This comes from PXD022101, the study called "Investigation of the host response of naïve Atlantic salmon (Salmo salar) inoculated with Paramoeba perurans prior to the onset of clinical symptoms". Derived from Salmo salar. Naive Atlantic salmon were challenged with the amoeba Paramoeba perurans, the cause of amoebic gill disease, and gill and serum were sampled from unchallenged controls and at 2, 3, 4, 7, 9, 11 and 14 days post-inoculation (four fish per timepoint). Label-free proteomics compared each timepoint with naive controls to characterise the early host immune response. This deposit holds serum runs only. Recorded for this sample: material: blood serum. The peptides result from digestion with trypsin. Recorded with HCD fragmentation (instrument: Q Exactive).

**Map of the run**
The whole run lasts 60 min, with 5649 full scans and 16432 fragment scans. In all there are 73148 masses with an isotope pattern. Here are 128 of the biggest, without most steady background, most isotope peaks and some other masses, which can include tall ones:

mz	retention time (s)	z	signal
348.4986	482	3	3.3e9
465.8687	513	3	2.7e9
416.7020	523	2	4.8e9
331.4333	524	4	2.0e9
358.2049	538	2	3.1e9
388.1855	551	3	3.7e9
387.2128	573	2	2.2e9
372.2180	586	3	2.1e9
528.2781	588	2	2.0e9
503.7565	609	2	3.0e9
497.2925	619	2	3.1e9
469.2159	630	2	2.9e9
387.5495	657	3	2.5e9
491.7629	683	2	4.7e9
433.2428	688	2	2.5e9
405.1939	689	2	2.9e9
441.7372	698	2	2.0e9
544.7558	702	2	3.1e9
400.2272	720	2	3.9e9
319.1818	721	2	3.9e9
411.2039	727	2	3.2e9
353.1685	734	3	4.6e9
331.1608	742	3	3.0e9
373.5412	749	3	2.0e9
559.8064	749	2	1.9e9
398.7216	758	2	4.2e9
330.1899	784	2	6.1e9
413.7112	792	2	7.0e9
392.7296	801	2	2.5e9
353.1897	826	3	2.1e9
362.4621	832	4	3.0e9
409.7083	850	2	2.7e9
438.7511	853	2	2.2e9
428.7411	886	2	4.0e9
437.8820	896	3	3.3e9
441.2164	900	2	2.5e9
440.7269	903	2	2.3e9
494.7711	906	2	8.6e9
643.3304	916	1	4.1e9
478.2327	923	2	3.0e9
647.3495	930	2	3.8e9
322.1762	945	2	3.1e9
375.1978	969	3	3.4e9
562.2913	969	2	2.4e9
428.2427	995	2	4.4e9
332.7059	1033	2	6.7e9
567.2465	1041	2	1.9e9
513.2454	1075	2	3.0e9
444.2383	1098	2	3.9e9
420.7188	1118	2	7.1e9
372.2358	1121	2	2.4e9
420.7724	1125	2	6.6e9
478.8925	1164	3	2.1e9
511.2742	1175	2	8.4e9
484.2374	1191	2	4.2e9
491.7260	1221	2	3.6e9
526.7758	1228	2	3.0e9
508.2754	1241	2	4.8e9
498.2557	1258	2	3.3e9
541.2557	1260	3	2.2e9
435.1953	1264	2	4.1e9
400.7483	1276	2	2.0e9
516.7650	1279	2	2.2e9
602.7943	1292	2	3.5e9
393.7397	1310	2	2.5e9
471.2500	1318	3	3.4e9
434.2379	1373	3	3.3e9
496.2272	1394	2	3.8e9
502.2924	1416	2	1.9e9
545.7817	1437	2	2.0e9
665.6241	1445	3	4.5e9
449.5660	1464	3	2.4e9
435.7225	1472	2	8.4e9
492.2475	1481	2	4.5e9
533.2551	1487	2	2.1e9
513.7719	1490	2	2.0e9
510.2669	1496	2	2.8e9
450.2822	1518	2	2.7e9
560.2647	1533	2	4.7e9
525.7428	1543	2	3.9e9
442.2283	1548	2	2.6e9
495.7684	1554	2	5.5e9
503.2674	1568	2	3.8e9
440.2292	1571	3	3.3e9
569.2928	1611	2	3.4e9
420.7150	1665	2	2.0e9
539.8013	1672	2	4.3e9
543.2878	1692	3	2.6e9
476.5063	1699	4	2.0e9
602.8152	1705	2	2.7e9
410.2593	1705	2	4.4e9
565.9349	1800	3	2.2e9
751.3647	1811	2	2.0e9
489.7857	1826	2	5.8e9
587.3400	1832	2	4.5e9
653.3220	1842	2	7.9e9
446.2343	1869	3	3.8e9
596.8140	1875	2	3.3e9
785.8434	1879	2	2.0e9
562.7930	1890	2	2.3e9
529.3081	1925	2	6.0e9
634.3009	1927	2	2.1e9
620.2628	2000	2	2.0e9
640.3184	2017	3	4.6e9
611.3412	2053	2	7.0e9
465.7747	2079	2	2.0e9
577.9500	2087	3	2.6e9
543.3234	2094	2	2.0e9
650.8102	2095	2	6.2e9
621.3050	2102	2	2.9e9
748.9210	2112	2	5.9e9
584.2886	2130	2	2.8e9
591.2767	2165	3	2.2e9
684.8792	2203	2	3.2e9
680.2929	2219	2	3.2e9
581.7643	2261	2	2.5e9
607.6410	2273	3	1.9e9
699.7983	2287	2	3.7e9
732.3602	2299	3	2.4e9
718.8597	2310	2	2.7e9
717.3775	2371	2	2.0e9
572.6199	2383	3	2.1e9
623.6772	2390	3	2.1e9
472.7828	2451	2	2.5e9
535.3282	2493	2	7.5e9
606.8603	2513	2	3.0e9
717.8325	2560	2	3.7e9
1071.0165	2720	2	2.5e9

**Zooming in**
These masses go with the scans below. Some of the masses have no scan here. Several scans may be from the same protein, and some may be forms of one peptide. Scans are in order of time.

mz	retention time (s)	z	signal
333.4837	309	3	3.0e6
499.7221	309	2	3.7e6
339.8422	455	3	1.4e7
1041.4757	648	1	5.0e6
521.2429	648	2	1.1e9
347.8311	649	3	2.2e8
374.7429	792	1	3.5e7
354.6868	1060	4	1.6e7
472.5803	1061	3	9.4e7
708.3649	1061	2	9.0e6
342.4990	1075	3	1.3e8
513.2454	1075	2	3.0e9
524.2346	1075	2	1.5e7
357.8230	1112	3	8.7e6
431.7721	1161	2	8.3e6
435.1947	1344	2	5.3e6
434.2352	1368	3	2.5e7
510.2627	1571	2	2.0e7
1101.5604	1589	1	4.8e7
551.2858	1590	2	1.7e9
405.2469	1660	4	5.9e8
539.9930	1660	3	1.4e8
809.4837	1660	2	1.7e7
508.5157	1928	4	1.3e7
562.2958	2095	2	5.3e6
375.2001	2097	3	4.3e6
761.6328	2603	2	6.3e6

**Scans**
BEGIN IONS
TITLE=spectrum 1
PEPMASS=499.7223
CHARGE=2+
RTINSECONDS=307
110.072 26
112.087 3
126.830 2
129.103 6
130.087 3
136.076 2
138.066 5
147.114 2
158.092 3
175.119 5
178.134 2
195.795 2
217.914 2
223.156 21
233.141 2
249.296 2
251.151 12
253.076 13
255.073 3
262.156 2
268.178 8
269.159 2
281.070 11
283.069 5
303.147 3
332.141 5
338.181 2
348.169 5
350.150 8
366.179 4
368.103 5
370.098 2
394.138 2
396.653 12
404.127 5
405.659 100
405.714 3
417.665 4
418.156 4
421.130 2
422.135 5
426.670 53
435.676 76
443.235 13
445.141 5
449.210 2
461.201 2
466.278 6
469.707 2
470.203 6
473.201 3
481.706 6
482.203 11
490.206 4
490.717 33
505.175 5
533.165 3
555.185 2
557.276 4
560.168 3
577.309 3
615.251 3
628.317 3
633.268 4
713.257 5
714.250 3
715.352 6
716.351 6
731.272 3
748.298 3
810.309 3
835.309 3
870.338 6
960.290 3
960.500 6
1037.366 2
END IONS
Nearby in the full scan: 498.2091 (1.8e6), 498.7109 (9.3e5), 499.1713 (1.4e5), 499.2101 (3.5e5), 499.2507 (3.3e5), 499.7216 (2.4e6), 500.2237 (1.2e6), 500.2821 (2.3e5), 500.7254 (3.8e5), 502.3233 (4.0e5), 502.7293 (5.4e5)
Peptide matches:
* HIDEYRK + a calcium ion in place of two protons (+37.947 Da) (site open)	high, 90%
Marked peaks:
immonium H: 110.07
immonium R-NH3: 112.09
y1-H2O+: 129.10
y1-NH3+: 130.09
immonium Y: 136.08
y1+: 147.11
a2+: 223.16
b2-H2O+: 233.14
b2+: 251.15
a3+: 338.18
b3-H2O+: 348.17
b3+: 366.18
b6-H2O++: 417.67
b6-NH3++: 418.16
b6++: 426.67
y3+: 466.28
precursor-H2O++: 490.72
a4+: 505.18
b4+: 533.17
y4-H2O+: 615.25
y4+: 633.27
y5-NH3+: 731.27
y5+: 748.30
b6-NH3+: 835.31

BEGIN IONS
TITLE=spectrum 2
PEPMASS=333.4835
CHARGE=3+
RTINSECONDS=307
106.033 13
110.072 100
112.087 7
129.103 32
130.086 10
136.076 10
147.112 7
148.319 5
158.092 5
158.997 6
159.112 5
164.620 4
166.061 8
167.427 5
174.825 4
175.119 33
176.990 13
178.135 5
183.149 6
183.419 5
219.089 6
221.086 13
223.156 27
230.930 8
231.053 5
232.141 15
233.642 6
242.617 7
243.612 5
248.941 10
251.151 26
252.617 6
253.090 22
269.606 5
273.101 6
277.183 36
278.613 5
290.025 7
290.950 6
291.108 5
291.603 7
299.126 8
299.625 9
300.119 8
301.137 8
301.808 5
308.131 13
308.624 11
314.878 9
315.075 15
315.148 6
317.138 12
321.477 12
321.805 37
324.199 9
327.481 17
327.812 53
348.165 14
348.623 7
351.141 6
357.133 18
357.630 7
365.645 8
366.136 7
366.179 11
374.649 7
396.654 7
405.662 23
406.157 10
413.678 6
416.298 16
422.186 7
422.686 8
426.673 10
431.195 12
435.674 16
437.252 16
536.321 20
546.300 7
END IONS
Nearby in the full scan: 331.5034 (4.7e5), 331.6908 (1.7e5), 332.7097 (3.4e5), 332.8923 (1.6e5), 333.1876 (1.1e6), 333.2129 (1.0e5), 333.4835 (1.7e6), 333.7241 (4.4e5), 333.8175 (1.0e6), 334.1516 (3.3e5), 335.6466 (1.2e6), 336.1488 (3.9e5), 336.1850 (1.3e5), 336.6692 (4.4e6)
Same neutral mass as scan 1, at another charge and at about the same time. Shared peaks include scan 1's b2+, b3+, b6++ and y1+.
Peptide matches:
* HIDEYRK and a calcium ion in place of two protons (+37.947 Da), position not fixed by the fragments	high, 90%
Marked peaks:
immonium H: 110.07
immonium R-NH3: 112.09
y1-H2O+: 129.10
y1-NH3+: 130.09
immonium Y: 136.08
y1+: 147.11
a2+: 223.16
y3++: 233.64
b2+: 251.15
y4-H2O++: 308.13
y4-NH3++: 308.62
y4++: 317.14
precursor-H2O+++: 327.48
precursor-NH3+++: 327.81
b3-H2O+: 348.17
b5++: 348.62
y5-H2O++: 365.65
y5-NH3++: 366.14
b3+: 366.18
y5++: 374.65
y6-H2O++: 422.19
y6-NH3++: 422.69
b6++: 426.67
y6++: 431.20

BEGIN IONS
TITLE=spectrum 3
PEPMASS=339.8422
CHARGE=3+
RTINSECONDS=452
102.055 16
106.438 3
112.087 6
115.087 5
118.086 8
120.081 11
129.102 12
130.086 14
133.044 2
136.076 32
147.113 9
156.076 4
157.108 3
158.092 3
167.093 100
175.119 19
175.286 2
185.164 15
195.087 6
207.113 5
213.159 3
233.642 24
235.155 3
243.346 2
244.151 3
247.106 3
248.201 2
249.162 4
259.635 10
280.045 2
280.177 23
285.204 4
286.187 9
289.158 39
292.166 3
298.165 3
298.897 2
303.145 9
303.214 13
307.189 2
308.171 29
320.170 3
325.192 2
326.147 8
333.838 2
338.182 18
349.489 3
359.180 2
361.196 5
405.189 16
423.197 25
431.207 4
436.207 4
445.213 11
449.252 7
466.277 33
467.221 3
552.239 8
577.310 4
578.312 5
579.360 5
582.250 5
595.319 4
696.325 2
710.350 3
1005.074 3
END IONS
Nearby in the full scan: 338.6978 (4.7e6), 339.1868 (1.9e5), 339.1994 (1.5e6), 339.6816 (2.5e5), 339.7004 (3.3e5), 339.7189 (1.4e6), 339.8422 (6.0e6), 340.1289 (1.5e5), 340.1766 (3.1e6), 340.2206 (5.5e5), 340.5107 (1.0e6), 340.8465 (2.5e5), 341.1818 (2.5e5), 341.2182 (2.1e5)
Against scan 1, this peptide measures about 19.07 Da heavier. Shared peaks include that scan's y1+ and y3+. Shifted by that mass, divided by the ion's charge: that scan's b4+ to 552.24, b6++ to 436.21.
Peptide matches:
* (cam)-HIDEYRK	moderate, 65%
* H(cam)IDEYRK	very low, 25%
The doubt is over which residue is modified.
Marked peaks, assuming the first:
immonium E: 102.06
immonium R-NH3: 112.09
y1-H2O+: 129.10
y1-NH3+: 130.09
immonium Y: 136.08
y1+: 147.11
a1+: 167.09
b1+: 195.09
y3++: 233.64
a2+: 280.18
y2-H2O+: 285.20
y2-NH3+: 286.19
y4-H2O++: 289.16
y4++: 298.17
y2+: 303.21
b2+: 308.17
internal-YR: 320.17
precursor-H2O+++: 333.84
b3-H2O+: 405.19
b3+: 423.20
b6++: 436.21
y3-NH3+: 449.25
y3+: 466.28
b4+: 552.24
y4-H2O+: 577.31
y4+: 595.32
y5+: 710.35

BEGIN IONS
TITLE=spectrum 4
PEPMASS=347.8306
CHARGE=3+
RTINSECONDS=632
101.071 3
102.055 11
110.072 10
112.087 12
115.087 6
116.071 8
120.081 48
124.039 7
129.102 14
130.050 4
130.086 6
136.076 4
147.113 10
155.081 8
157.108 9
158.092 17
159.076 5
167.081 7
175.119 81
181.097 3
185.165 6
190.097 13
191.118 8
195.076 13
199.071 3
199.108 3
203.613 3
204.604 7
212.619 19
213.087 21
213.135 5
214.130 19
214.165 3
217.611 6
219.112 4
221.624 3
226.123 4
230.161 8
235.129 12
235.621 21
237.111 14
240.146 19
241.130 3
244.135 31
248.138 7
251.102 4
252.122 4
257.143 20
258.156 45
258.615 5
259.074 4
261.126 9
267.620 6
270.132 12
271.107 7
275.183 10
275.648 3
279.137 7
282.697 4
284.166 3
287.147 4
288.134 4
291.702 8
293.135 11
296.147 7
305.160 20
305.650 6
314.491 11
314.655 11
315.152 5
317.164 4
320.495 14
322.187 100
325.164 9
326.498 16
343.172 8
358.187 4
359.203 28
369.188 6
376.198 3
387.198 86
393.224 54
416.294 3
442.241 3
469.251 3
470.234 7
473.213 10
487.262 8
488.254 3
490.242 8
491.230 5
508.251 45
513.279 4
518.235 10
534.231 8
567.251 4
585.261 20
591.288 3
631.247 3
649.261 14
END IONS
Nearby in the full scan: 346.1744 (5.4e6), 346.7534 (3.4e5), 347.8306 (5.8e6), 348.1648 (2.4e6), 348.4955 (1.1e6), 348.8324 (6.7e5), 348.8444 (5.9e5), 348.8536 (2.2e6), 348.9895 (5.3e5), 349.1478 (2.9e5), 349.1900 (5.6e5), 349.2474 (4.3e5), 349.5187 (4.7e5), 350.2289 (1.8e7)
Peptide matches:
* RTEM(ox)DAFR	very high, 99%
Marked peaks:
immonium E: 102.06
immonium R-NH3: 112.09
immonium F: 120.08
y1-H2O+: 157.11
y1-NH3+: 158.09
y1+: 175.12
internal-AF-CO: 191.12
internal-AF: 219.11
a2+: 230.16
b2-H2O+: 240.15
b2-NH3+: 241.13
b2+: 258.16
b4-H2O++: 258.62
b4++: 267.62
y2-NH3+: 305.16
y2+: 322.19
precursor-CH4SO+++: 326.50
a3+: 359.20
b3-H2O+: 369.19
y3-NH3+: 376.20
b3+: 387.20
y3+: 393.22
b4-CH4SO+: 470.23
y4-H2O+: 490.24
y4+: 508.25
b4+: 534.23
b5-CH4SO+: 585.26
y5-CH4SO+: 591.29
b5-H2O+: 631.25
b5+: 649.26

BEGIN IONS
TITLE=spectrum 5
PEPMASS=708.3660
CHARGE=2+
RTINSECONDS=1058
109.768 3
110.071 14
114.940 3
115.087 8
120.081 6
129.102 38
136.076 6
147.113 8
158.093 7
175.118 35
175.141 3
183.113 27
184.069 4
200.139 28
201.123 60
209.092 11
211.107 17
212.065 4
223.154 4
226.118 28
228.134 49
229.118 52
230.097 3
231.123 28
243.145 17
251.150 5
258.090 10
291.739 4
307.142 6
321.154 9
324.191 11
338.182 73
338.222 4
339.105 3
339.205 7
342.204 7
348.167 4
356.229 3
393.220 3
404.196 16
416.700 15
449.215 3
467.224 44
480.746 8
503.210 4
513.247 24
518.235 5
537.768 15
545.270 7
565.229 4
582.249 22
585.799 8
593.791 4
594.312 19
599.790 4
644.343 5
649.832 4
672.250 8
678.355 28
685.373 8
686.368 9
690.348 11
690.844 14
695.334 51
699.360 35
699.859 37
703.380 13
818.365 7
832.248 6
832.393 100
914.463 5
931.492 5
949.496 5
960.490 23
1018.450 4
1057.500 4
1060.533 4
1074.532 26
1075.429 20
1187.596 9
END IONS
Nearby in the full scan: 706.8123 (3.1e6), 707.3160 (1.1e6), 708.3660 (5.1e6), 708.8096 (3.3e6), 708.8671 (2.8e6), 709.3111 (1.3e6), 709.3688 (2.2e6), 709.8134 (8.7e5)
Peptide matches:
* EVLNKHIDEYR	very high, 99%
Marked peaks:
immonium H: 110.07
immonium Y: 136.08
y1-NH3+: 158.09
y1+: 175.12
internal-LN-CO: 200.14
a2+: 201.12
b2-H2O+: 211.11
internal-HI-CO: 223.15
internal-LN: 228.13
b2+: 229.12
internal-NK: 243.15
internal-HI: 251.15
y2-NH3+: 321.15
b3-H2O+: 324.19
y2+: 338.18
b3+: 342.20
y5++: 348.17
internal-LNK: 356.23
y6++: 416.70
y3-H2O+: 449.22
y3+: 467.22
y7++: 480.75
y8++: 537.77
y4-NH3+: 565.23
y4+: 582.25
y9-NH3++: 585.80
y9++: 594.31
y5+: 695.33
precursor-H2O++: 699.36
precursor-NH3++: 699.86
b6-H2O+: 703.38
y6+: 832.39
b8-H2O+: 931.49
y7+: 960.49
y8-NH3+: 1057.50
b9-H2O+: 1060.53
y8+: 1074.53

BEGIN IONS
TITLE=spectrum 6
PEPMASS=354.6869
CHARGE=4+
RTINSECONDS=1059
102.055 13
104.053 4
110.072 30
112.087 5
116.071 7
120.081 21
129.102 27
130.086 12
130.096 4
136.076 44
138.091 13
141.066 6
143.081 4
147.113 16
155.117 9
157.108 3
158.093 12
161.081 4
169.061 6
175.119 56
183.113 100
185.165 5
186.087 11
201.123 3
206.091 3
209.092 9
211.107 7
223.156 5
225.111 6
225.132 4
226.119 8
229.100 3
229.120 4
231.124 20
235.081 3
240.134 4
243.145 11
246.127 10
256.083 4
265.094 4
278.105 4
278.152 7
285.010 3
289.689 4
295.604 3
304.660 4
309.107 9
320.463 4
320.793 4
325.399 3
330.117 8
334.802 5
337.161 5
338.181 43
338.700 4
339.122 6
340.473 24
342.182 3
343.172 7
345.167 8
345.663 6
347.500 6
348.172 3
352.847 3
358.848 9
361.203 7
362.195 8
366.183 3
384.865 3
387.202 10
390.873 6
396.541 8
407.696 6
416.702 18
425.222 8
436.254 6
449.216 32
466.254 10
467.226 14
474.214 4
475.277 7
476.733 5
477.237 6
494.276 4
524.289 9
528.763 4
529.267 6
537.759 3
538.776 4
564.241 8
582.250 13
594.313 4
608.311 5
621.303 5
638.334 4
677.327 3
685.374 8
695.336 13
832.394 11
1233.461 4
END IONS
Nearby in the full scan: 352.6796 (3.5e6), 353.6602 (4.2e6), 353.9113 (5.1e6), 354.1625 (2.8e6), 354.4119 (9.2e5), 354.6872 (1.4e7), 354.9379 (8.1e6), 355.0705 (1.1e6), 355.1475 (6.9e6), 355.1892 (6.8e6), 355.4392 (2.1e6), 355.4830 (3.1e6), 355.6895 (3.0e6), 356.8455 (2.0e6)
The same neutral mass as scan 5, at another charge and at about the same time. Recurring here: that scan's y2+, y3+, y4+, y5+, y5++, y6+, y6++ and y9++.
Peptide matches:
* EVLNKHIDEYR	very high, 99%
Marked peaks:
a1+: 102.06
immonium H: 110.07
immonium R-NH3: 112.09
immonium Y: 136.08
y1-H2O+: 157.11
y1-NH3+: 158.09
y2-NH3++: 161.08
y1+: 175.12
a2+: 201.12
b2-H2O+: 211.11
y3-H2O++: 225.11
b2+: 229.12
internal-NK: 243.15
y2+: 338.18
y5++: 348.17
y8+++: 358.85
b6++: 361.20
y9+++: 396.54
y6-H2O++: 407.70
y6++: 416.70
y3-H2O+: 449.22
b8-H2O++: 466.25
y3+: 467.23
y8-H2O++: 528.76
y4-H2O+: 564.24
y4+: 582.25
y9++: 594.31
b10++: 621.30
y5-H2O+: 677.33
y5+: 695.34
y6+: 832.39

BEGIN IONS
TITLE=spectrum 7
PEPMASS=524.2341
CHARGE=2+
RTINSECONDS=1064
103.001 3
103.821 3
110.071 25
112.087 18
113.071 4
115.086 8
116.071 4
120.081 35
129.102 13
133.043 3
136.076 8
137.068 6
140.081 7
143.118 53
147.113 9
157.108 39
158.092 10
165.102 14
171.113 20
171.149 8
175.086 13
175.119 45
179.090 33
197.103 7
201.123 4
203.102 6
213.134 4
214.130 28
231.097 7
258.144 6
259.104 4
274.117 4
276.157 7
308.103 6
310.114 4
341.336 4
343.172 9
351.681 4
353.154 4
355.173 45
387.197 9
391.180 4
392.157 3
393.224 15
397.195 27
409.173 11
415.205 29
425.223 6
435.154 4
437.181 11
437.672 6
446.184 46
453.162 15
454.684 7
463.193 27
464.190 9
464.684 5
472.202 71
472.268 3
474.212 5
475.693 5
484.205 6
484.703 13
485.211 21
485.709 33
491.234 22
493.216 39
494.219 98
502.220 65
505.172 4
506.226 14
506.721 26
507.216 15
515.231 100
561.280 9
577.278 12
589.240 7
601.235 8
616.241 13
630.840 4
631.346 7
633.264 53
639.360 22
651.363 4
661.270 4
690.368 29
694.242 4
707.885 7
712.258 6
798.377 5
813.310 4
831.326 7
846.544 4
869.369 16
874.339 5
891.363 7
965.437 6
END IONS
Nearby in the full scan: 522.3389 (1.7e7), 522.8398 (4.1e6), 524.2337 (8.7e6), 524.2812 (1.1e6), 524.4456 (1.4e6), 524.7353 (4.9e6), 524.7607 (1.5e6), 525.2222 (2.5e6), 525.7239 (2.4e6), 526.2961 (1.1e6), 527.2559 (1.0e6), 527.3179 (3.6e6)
Peptide matches: none found

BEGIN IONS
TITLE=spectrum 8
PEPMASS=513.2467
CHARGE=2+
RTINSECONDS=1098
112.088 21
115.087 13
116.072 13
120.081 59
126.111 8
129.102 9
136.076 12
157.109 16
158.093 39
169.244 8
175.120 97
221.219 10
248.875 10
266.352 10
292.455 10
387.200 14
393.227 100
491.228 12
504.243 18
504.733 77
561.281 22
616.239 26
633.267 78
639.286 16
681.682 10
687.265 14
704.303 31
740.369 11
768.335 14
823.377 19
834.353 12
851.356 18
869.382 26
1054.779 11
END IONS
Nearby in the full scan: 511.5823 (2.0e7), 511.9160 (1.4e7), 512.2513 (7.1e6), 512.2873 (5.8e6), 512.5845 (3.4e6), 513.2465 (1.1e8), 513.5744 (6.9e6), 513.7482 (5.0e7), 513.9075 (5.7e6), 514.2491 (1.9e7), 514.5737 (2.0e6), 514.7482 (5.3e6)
Relative to scan 4, the neutral mass is about 15.99 Da lighter. Recurring here: scan 4's b3+, y1+ and y3+. Shifted by that mass: scan 4's b5+ to 633.27.
Peptide matches:
* RTEMDAFR	very high, 99%
Marked peaks:
immonium R-NH3: 112.09
immonium F: 120.08
y1-H2O+: 157.11
y1-NH3+: 158.09
y1+: 175.12
b3+: 387.20
y3+: 393.23
y4-NH3+: 491.23
precursor-H2O++: 504.24
precursor-NH3++: 504.73
b5-NH3+: 616.24
b5+: 633.27
y5+: 639.29
b6+: 704.30
y6+: 768.34
b7-NH3+: 834.35
y7+: 869.38

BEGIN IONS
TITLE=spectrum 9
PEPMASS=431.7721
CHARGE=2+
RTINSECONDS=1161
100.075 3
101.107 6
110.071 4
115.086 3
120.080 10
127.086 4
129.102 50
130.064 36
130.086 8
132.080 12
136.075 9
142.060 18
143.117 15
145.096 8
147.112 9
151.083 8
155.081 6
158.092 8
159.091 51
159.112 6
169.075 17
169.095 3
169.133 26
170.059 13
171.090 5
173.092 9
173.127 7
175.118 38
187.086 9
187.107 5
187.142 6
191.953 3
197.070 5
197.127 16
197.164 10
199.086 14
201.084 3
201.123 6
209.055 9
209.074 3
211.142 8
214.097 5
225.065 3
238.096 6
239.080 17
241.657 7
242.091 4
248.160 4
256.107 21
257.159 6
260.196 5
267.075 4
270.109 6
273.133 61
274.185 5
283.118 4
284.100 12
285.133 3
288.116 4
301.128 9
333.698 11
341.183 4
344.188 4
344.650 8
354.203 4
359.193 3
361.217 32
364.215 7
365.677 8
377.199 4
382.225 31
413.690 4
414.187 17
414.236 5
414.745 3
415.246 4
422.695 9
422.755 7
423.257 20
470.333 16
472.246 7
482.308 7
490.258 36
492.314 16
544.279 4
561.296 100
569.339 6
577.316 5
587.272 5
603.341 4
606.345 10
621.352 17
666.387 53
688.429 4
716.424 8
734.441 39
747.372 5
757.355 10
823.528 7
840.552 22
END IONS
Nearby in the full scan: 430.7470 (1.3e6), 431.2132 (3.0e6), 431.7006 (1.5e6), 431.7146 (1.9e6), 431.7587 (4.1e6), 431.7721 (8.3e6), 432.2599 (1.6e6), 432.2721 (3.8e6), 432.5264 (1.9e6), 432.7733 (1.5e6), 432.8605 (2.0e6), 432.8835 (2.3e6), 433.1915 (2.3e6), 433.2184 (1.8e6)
Peptide matches:
* KLEPLIK with a sodium ion in place of a proton (+21.982 Da); the site is not settled	low, 40%
* other	low, 60%
Marked peaks:
a1+: 101.11
y1-H2O+: 129.10
y1-NH3+: 130.09
y1+: 147.11
y2+: 260.20
precursor-NH3++: 423.26
y4+: 470.33
b4-H2O+: 472.25
b4+: 490.26
b5+: 603.34
y5+: 621.35
a6+: 688.43
b6+: 716.42
y6+: 734.44

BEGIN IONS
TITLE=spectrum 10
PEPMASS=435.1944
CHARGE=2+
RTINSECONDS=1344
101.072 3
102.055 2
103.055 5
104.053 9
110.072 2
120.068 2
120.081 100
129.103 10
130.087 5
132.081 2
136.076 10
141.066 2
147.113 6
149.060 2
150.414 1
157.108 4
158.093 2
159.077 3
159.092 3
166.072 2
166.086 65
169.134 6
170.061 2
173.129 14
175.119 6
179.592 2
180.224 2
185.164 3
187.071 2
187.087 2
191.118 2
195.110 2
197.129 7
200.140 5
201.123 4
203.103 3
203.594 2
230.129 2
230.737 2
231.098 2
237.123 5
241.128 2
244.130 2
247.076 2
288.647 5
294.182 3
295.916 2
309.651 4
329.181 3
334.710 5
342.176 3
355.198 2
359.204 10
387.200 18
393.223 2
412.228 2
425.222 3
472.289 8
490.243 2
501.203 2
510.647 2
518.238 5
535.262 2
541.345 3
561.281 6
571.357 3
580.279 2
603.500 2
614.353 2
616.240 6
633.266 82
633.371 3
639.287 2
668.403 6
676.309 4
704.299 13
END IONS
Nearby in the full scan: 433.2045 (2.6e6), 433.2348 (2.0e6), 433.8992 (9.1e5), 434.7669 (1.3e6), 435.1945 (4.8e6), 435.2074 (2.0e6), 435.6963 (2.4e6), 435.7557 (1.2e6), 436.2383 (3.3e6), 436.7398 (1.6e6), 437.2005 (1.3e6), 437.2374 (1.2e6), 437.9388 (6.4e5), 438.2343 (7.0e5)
Compared with scan 8, this peptide measures about 156.10 Da lighter. Shared peaks include scan 8's b3+, b5+ and b6+. Moved by the same mass: that scan's y3+ to 237.12 (y2+ here).
Peptide matches:
* RTEMDAF	moderate, 80%
* other	very low, 20%
Marked peaks:
immonium E: 102.06
immonium M: 104.05
immonium F: 120.08
internal-DA-CO: 159.08
y1+: 166.09
internal-DA: 187.07
internal-TE-CO: 203.10
internal-TE: 231.10
y2+: 237.12
b2-NH3+: 241.13
internal-MD: 247.08
a3+: 359.20
b3+: 387.20
a4+: 490.24
b4+: 518.24
b5-NH3+: 616.24
b5+: 633.27
a6+: 676.31
b6+: 704.30

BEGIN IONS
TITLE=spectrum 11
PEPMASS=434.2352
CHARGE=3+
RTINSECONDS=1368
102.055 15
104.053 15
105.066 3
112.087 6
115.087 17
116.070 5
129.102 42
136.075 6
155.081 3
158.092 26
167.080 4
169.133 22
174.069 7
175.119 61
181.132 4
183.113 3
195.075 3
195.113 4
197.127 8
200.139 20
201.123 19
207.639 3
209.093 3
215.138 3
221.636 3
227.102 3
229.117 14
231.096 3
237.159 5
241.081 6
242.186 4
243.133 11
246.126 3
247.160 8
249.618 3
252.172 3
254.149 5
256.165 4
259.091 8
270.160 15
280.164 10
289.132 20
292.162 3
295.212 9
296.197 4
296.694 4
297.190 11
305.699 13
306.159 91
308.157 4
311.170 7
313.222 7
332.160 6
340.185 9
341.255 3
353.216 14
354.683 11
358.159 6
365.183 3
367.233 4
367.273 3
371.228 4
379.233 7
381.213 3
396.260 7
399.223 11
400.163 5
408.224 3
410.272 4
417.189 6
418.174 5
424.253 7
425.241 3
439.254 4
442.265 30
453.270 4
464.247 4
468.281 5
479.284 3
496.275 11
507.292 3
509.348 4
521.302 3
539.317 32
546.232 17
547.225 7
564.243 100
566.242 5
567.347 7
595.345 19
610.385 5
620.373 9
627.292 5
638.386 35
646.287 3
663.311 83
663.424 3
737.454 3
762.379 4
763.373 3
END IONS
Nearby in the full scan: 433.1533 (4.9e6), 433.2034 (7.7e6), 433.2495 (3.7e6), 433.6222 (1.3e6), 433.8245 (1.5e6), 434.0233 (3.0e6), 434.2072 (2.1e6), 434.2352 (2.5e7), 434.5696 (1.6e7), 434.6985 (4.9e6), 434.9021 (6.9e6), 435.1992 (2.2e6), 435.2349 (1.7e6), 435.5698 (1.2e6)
Peptide matches:
* AKIEPVVEEMR	very high, 98%
Marked peaks:
immonium E: 102.06
immonium M: 104.05
immonium R-NH3: 112.09
y1-NH3+: 158.09
internal-PV-CO: 169.13
y1+: 175.12
b2-NH3+: 183.11
internal-PV: 197.13
b2+: 200.14
internal-VE-CO: 201.12
internal-EP-H2O: 209.09
internal-IE-CO: 215.14
b4++: 221.64
internal-EP: 227.10
internal-VE: 229.12
internal-EE-CO: 231.10
internal-EE-H2O: 241.08
internal-KI: 242.19
internal-IE: 243.13
internal-EE: 259.09
b5++: 270.16
y2-NH3+: 289.13
b3-H2O+: 295.21
b3-NH3+: 296.20
y2+: 306.16
b3+: 313.22
y5++: 332.16
internal-IEP: 340.19
internal-KIE-H2O: 353.22
internal-VEE: 358.16
internal-KIE: 371.23
y3-H2O+: 417.19
y3-NH3+: 418.17
b4-H2O+: 424.25
b4-NH3+: 425.24
internal-IEPV: 439.25
b4+: 442.27
internal-KIEP: 468.28
b5-H2O+: 521.30
b5+: 539.32
y4-H2O+: 546.23
y4+: 564.24
b6-H2O+: 620.37
b6+: 638.39
y5-NH3+: 646.29
y5+: 663.31
b7+: 737.45
y6+: 762.38

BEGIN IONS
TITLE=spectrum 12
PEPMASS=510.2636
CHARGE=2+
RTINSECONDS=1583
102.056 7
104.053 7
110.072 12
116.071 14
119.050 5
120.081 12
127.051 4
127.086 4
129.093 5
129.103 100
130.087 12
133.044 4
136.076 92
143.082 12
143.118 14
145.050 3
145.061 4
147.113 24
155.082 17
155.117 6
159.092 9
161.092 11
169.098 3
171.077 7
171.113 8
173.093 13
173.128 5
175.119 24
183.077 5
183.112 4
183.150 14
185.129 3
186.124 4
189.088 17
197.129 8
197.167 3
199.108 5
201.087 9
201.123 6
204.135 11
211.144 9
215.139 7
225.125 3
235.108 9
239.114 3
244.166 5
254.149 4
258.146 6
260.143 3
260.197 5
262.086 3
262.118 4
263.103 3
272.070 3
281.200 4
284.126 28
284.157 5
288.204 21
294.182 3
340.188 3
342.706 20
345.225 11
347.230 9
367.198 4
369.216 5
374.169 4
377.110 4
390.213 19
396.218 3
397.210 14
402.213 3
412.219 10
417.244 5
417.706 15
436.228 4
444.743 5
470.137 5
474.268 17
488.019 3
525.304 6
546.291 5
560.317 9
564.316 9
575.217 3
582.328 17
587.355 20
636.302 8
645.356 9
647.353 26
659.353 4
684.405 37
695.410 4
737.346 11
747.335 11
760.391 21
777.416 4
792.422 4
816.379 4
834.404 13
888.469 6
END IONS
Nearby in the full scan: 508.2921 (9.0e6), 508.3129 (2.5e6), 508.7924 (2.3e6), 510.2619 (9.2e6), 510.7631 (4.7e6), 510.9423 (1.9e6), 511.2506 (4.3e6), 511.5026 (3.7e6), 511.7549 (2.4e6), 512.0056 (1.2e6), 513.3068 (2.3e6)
Peptide matches:
* MKDVEELR	high, 90%
Marked peaks:
immonium E: 102.06
immonium M: 104.05
y1+: 175.12
b2+: 260.14
y2+: 288.20
y3+: 417.24
y7-NH3++: 436.23
y7++: 444.74
y4+: 546.29
y5+: 645.36
y6+: 760.39
y7+: 888.47

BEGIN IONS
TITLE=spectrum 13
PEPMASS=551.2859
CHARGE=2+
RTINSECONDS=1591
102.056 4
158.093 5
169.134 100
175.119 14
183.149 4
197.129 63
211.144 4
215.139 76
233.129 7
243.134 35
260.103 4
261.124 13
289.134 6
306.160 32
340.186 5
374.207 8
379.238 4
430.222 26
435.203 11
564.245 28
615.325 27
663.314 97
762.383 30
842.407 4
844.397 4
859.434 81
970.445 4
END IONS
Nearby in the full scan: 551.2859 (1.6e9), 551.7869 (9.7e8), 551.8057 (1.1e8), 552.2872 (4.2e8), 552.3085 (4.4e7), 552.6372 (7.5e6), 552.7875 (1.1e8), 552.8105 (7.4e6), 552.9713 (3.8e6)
Against scan 11, the neutral mass is about 199.13 Da lighter. Recurring here: that scan's y1+, y2+, y4+, y5+ and y6+. Shifted by that mass: that scan's b4+ to 243.13 (b2+ here), b5+ to 340.19 (b3+ here).
Peptide matches:
* IEPVVEEMR	very high, 99%
Marked peaks:
immonium E: 102.06
y1-NH3+: 158.09
internal-PV-CO: 169.13
y1+: 175.12
internal-PV: 197.13
a2+: 215.14
b2+: 243.13
y2-NH3+: 289.13
y2+: 306.16
b3+: 340.19
y7++: 430.22
y3+: 435.20
y4+: 564.25
y5+: 663.31
y6+: 762.38
y7-NH3+: 842.41
y7+: 859.43

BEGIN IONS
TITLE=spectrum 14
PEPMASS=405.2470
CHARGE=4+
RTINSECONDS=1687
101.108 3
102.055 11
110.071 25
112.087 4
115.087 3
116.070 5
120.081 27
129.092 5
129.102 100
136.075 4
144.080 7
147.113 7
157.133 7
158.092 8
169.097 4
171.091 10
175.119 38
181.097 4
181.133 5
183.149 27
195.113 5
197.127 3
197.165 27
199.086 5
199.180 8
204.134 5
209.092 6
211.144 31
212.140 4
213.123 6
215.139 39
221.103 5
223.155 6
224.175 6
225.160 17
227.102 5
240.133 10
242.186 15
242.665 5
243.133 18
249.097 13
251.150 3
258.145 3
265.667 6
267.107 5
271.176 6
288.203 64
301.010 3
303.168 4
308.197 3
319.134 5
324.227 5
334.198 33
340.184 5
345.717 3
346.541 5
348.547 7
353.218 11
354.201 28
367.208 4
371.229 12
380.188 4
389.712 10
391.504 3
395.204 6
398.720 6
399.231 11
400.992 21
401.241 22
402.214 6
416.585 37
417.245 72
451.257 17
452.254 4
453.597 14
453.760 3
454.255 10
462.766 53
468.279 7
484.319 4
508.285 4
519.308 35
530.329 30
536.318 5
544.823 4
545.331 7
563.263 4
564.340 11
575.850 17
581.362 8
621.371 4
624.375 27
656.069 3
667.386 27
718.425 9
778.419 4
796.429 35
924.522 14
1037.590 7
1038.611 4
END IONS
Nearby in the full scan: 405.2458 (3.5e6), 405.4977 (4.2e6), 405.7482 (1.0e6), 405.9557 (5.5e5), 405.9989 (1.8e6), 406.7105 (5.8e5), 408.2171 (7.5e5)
Peptide matches:
* KLEPLIKEHIELR	very high, 99%
Marked peaks:
a1+: 101.11
immonium E: 102.06
immonium H: 110.07
immonium R-NH3: 112.09
y1-NH3+: 158.09
y1+: 175.12
internal-PL-CO: 183.15
internal-EP-H2O: 209.09
internal-PL: 211.14
internal-LE-CO: 215.14
internal-HI-CO: 223.16
b2-H2O+: 224.18
b2-NH3+: 225.16
internal-EP: 227.10
internal-KE-H2O: 240.13
b2+: 242.19
internal-LE: 243.13
internal-EH-H2O: 249.10
internal-HI: 251.15
internal-KE: 258.15
y4++: 265.67
internal-EH: 267.11
y2-NH3+: 271.18
y2+: 288.20
internal-PLI: 324.23
y5++: 334.20
internal-LEP: 340.18
y8+++: 346.54
b3-H2O+: 353.22
b3-NH3+: 354.20
b3+: 371.23
y6-H2O++: 389.71
internal-KEH: 395.20
y6++: 398.72
y3-H2O+: 399.23
precursor-NH3++++: 400.99
precursor-NH3++++ isotope: 401.24
y10+++: 416.59
y3+: 417.25
b4-NH3+: 451.26
y7-H2O++: 453.76
y7-NH3++: 454.26
y7++: 462.77
b4+: 468.28
internal-IKEH: 508.29
y8++: 519.31
y4+: 530.33
b9-NH3++: 536.32
b9++: 544.82
b5-NH3+: 564.34
y9++: 575.85
b5+: 581.36
y10++: 624.38
y5+: 667.39
internal-PLIKEH: 718.43
y6-H2O+: 778.42
y6+: 796.43
y7+: 924.52

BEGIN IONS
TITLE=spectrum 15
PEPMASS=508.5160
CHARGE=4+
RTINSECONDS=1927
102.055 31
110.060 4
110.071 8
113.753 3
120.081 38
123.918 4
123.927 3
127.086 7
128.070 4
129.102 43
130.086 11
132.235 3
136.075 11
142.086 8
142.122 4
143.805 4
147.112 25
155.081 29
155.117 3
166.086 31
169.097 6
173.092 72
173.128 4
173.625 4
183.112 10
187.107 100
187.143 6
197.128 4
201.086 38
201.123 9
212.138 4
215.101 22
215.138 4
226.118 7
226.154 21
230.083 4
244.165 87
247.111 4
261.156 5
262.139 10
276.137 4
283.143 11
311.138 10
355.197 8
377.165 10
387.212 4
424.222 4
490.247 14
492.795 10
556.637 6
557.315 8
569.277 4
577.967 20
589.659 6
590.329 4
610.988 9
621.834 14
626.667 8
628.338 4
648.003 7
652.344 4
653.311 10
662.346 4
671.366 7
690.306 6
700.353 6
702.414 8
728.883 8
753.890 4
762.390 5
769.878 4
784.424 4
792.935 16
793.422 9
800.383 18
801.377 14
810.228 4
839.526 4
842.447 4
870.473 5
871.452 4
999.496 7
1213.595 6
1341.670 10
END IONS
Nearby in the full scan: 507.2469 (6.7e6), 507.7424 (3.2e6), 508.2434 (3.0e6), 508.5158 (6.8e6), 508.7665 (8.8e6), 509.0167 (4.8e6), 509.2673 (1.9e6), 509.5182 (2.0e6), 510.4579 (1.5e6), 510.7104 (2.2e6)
Peptide matches:
* AEVM(ox)KDVEELRTQLEPK	very high, 99%
Marked peaks:
immonium E: 102.06
y1-H2O+: 129.10
y1-NH3+: 130.09
y1+: 147.11
a2+: 173.09
y3++: 187.11
b2+: 201.09
internal-DV: 215.10
y2-H2O+: 226.15
y2+: 244.17
internal-VM(ox): 247.11
internal-M(ox)K: 276.14
y3-H2O+: 355.20
y8++: 492.80
y9++: 557.32
y14+++: 577.97
y15+++: 610.99
y10++: 621.83
y11++: 671.37
b6+: 690.31
b12-H2O++: 700.35
y12++: 728.88
y13-NH3++: 784.42
y13++: 792.94

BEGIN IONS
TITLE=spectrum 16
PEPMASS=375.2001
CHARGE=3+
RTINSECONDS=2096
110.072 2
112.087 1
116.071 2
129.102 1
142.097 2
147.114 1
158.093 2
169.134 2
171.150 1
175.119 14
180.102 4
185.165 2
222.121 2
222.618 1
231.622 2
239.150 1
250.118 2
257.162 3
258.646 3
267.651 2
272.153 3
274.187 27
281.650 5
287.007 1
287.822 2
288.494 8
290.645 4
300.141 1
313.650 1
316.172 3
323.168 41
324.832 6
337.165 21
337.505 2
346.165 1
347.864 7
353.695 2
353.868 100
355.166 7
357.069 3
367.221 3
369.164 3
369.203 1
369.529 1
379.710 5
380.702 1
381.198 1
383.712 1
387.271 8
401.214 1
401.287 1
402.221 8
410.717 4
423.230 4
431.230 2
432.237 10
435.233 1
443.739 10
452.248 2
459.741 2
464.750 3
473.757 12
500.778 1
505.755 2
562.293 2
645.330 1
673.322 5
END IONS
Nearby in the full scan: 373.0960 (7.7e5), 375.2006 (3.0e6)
Peptide matches:
* LM(ox)PIVEIVR and a calcium ion in place of two protons (+37.947 Da), position not fixed by the fragments	high, 90%
Marked peaks:
immonium R-NH3: 112.09
y1-NH3+: 158.09
y1+: 175.12
y2-NH3+: 257.16
y2+: 274.19
y7+++: 288.49
y8+++: 337.51
precursor-CH4SO+++: 353.87
precursor-NH3+++: 369.53
y6++: 383.71
y3+: 387.27
y7-H2O++: 423.23
y7++: 432.24
y8-CH4SO++: 473.76
y8++: 505.76
precursor++: 562.29
b6-CH4SO+: 673.32

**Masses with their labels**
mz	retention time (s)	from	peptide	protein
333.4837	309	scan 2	HIDEYRK + a calcium ion in place of two protons (+37.947 Da) (site open)	Apolipoprotein A-I isoform X1 (A0A1S3NQ06)
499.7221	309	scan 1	HIDEYRK + a calcium ion in place of two protons (+37.947 Da) (site open)	Apolipoprotein A-I isoform X1 (A0A1S3NQ06)
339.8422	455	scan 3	(cam)-HIDEYRK (site uncertain)	Apolipoprotein A-I isoform X1 (A0A1S3NQ06)
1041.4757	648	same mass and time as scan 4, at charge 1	RTEM(ox)DAFR	Apolipoprotein A-I isoform X1 (A0A1S3NQ06)
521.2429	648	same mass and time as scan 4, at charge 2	RTEM(ox)DAFR	Apolipoprotein A-I isoform X1 (A0A1S3NQ06)
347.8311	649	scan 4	RTEM(ox)DAFR	Apolipoprotein A-I isoform X1 (A0A1S3NQ06)
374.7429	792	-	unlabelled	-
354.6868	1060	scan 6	EVLNKHIDEYR	Apolipoprotein A-I isoform X1 (A0A1S3NQ06)
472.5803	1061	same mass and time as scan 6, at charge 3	EVLNKHIDEYR	Apolipoprotein A-I isoform X1 (A0A1S3NQ06)
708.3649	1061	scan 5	EVLNKHIDEYR	Apolipoprotein A-I isoform X1 (A0A1S3NQ06)
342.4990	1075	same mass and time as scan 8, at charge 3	RTEMDAFR	Apolipoprotein A-I isoform X1 (A0A1S3NQ06)
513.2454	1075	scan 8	RTEMDAFR	Apolipoprotein A-I isoform X1 (A0A1S3NQ06)
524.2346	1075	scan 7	unlabelled	-
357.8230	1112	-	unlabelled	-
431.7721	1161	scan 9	KLEPLIK with a sodium ion in place of a proton (+21.982 Da) (unlocalised) (only a guess)	Apolipoprotein A-I isoform X1 (A0A1S3NQ06), if the peptide is right
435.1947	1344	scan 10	RTEMDAF (uncertain)	Apolipoprotein A-I isoform X1 (A0A1S3NQ06), if the peptide is right
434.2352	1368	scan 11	AKIEPVVEEMR	Apolipoprotein A-I isoform X1 (A0A1S3NQ06)
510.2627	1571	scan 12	MKDVEELR	Apolipoprotein A-I isoform X1 (A0A1S3NQ06)
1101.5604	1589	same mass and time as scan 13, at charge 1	IEPVVEEMR	Apolipoprotein A-I isoform X1 (A0A1S3NQ06)
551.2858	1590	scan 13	IEPVVEEMR	Apolipoprotein A-I isoform X1 (A0A1S3NQ06)
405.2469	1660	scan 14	KLEPLIKEHIELR	Apolipoprotein A-I isoform X1 (A0A1S3NQ06)
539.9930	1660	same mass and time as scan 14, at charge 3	KLEPLIKEHIELR	Apolipoprotein A-I isoform X1 (A0A1S3NQ06)
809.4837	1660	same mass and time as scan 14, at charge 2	KLEPLIKEHIELR	Apolipoprotein A-I isoform X1 (A0A1S3NQ06)
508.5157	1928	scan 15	AEVM(ox)KDVEELRTQLEPK	Apolipoprotein A-I isoform X1 (A0A1S3NQ06)
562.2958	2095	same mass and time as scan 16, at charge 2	LM(ox)PIVEIVR with a calcium ion in place of two protons (+37.947 Da); the site is not settled	Apolipoprotein A-I isoform X1 (A0A1S3NQ06)
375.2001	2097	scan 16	LM(ox)PIVEIVR + a calcium ion in place of two protons (+37.947 Da) (site open)	Apolipoprotein A-I isoform X1 (A0A1S3NQ06)
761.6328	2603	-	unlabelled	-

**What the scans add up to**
- Scans 1, 2, 3, 4, 5, 6, 8, 11, 12, 13, 14, 15 and 16: 9 peptides of Apolipoprotein A-I isoform X1 (LOC100136573, A0A1S3NQ06). These scans cover residues 104-120, 126-169 and 183-191 of its 262 residues. Scans 9 and 10 may belong here too.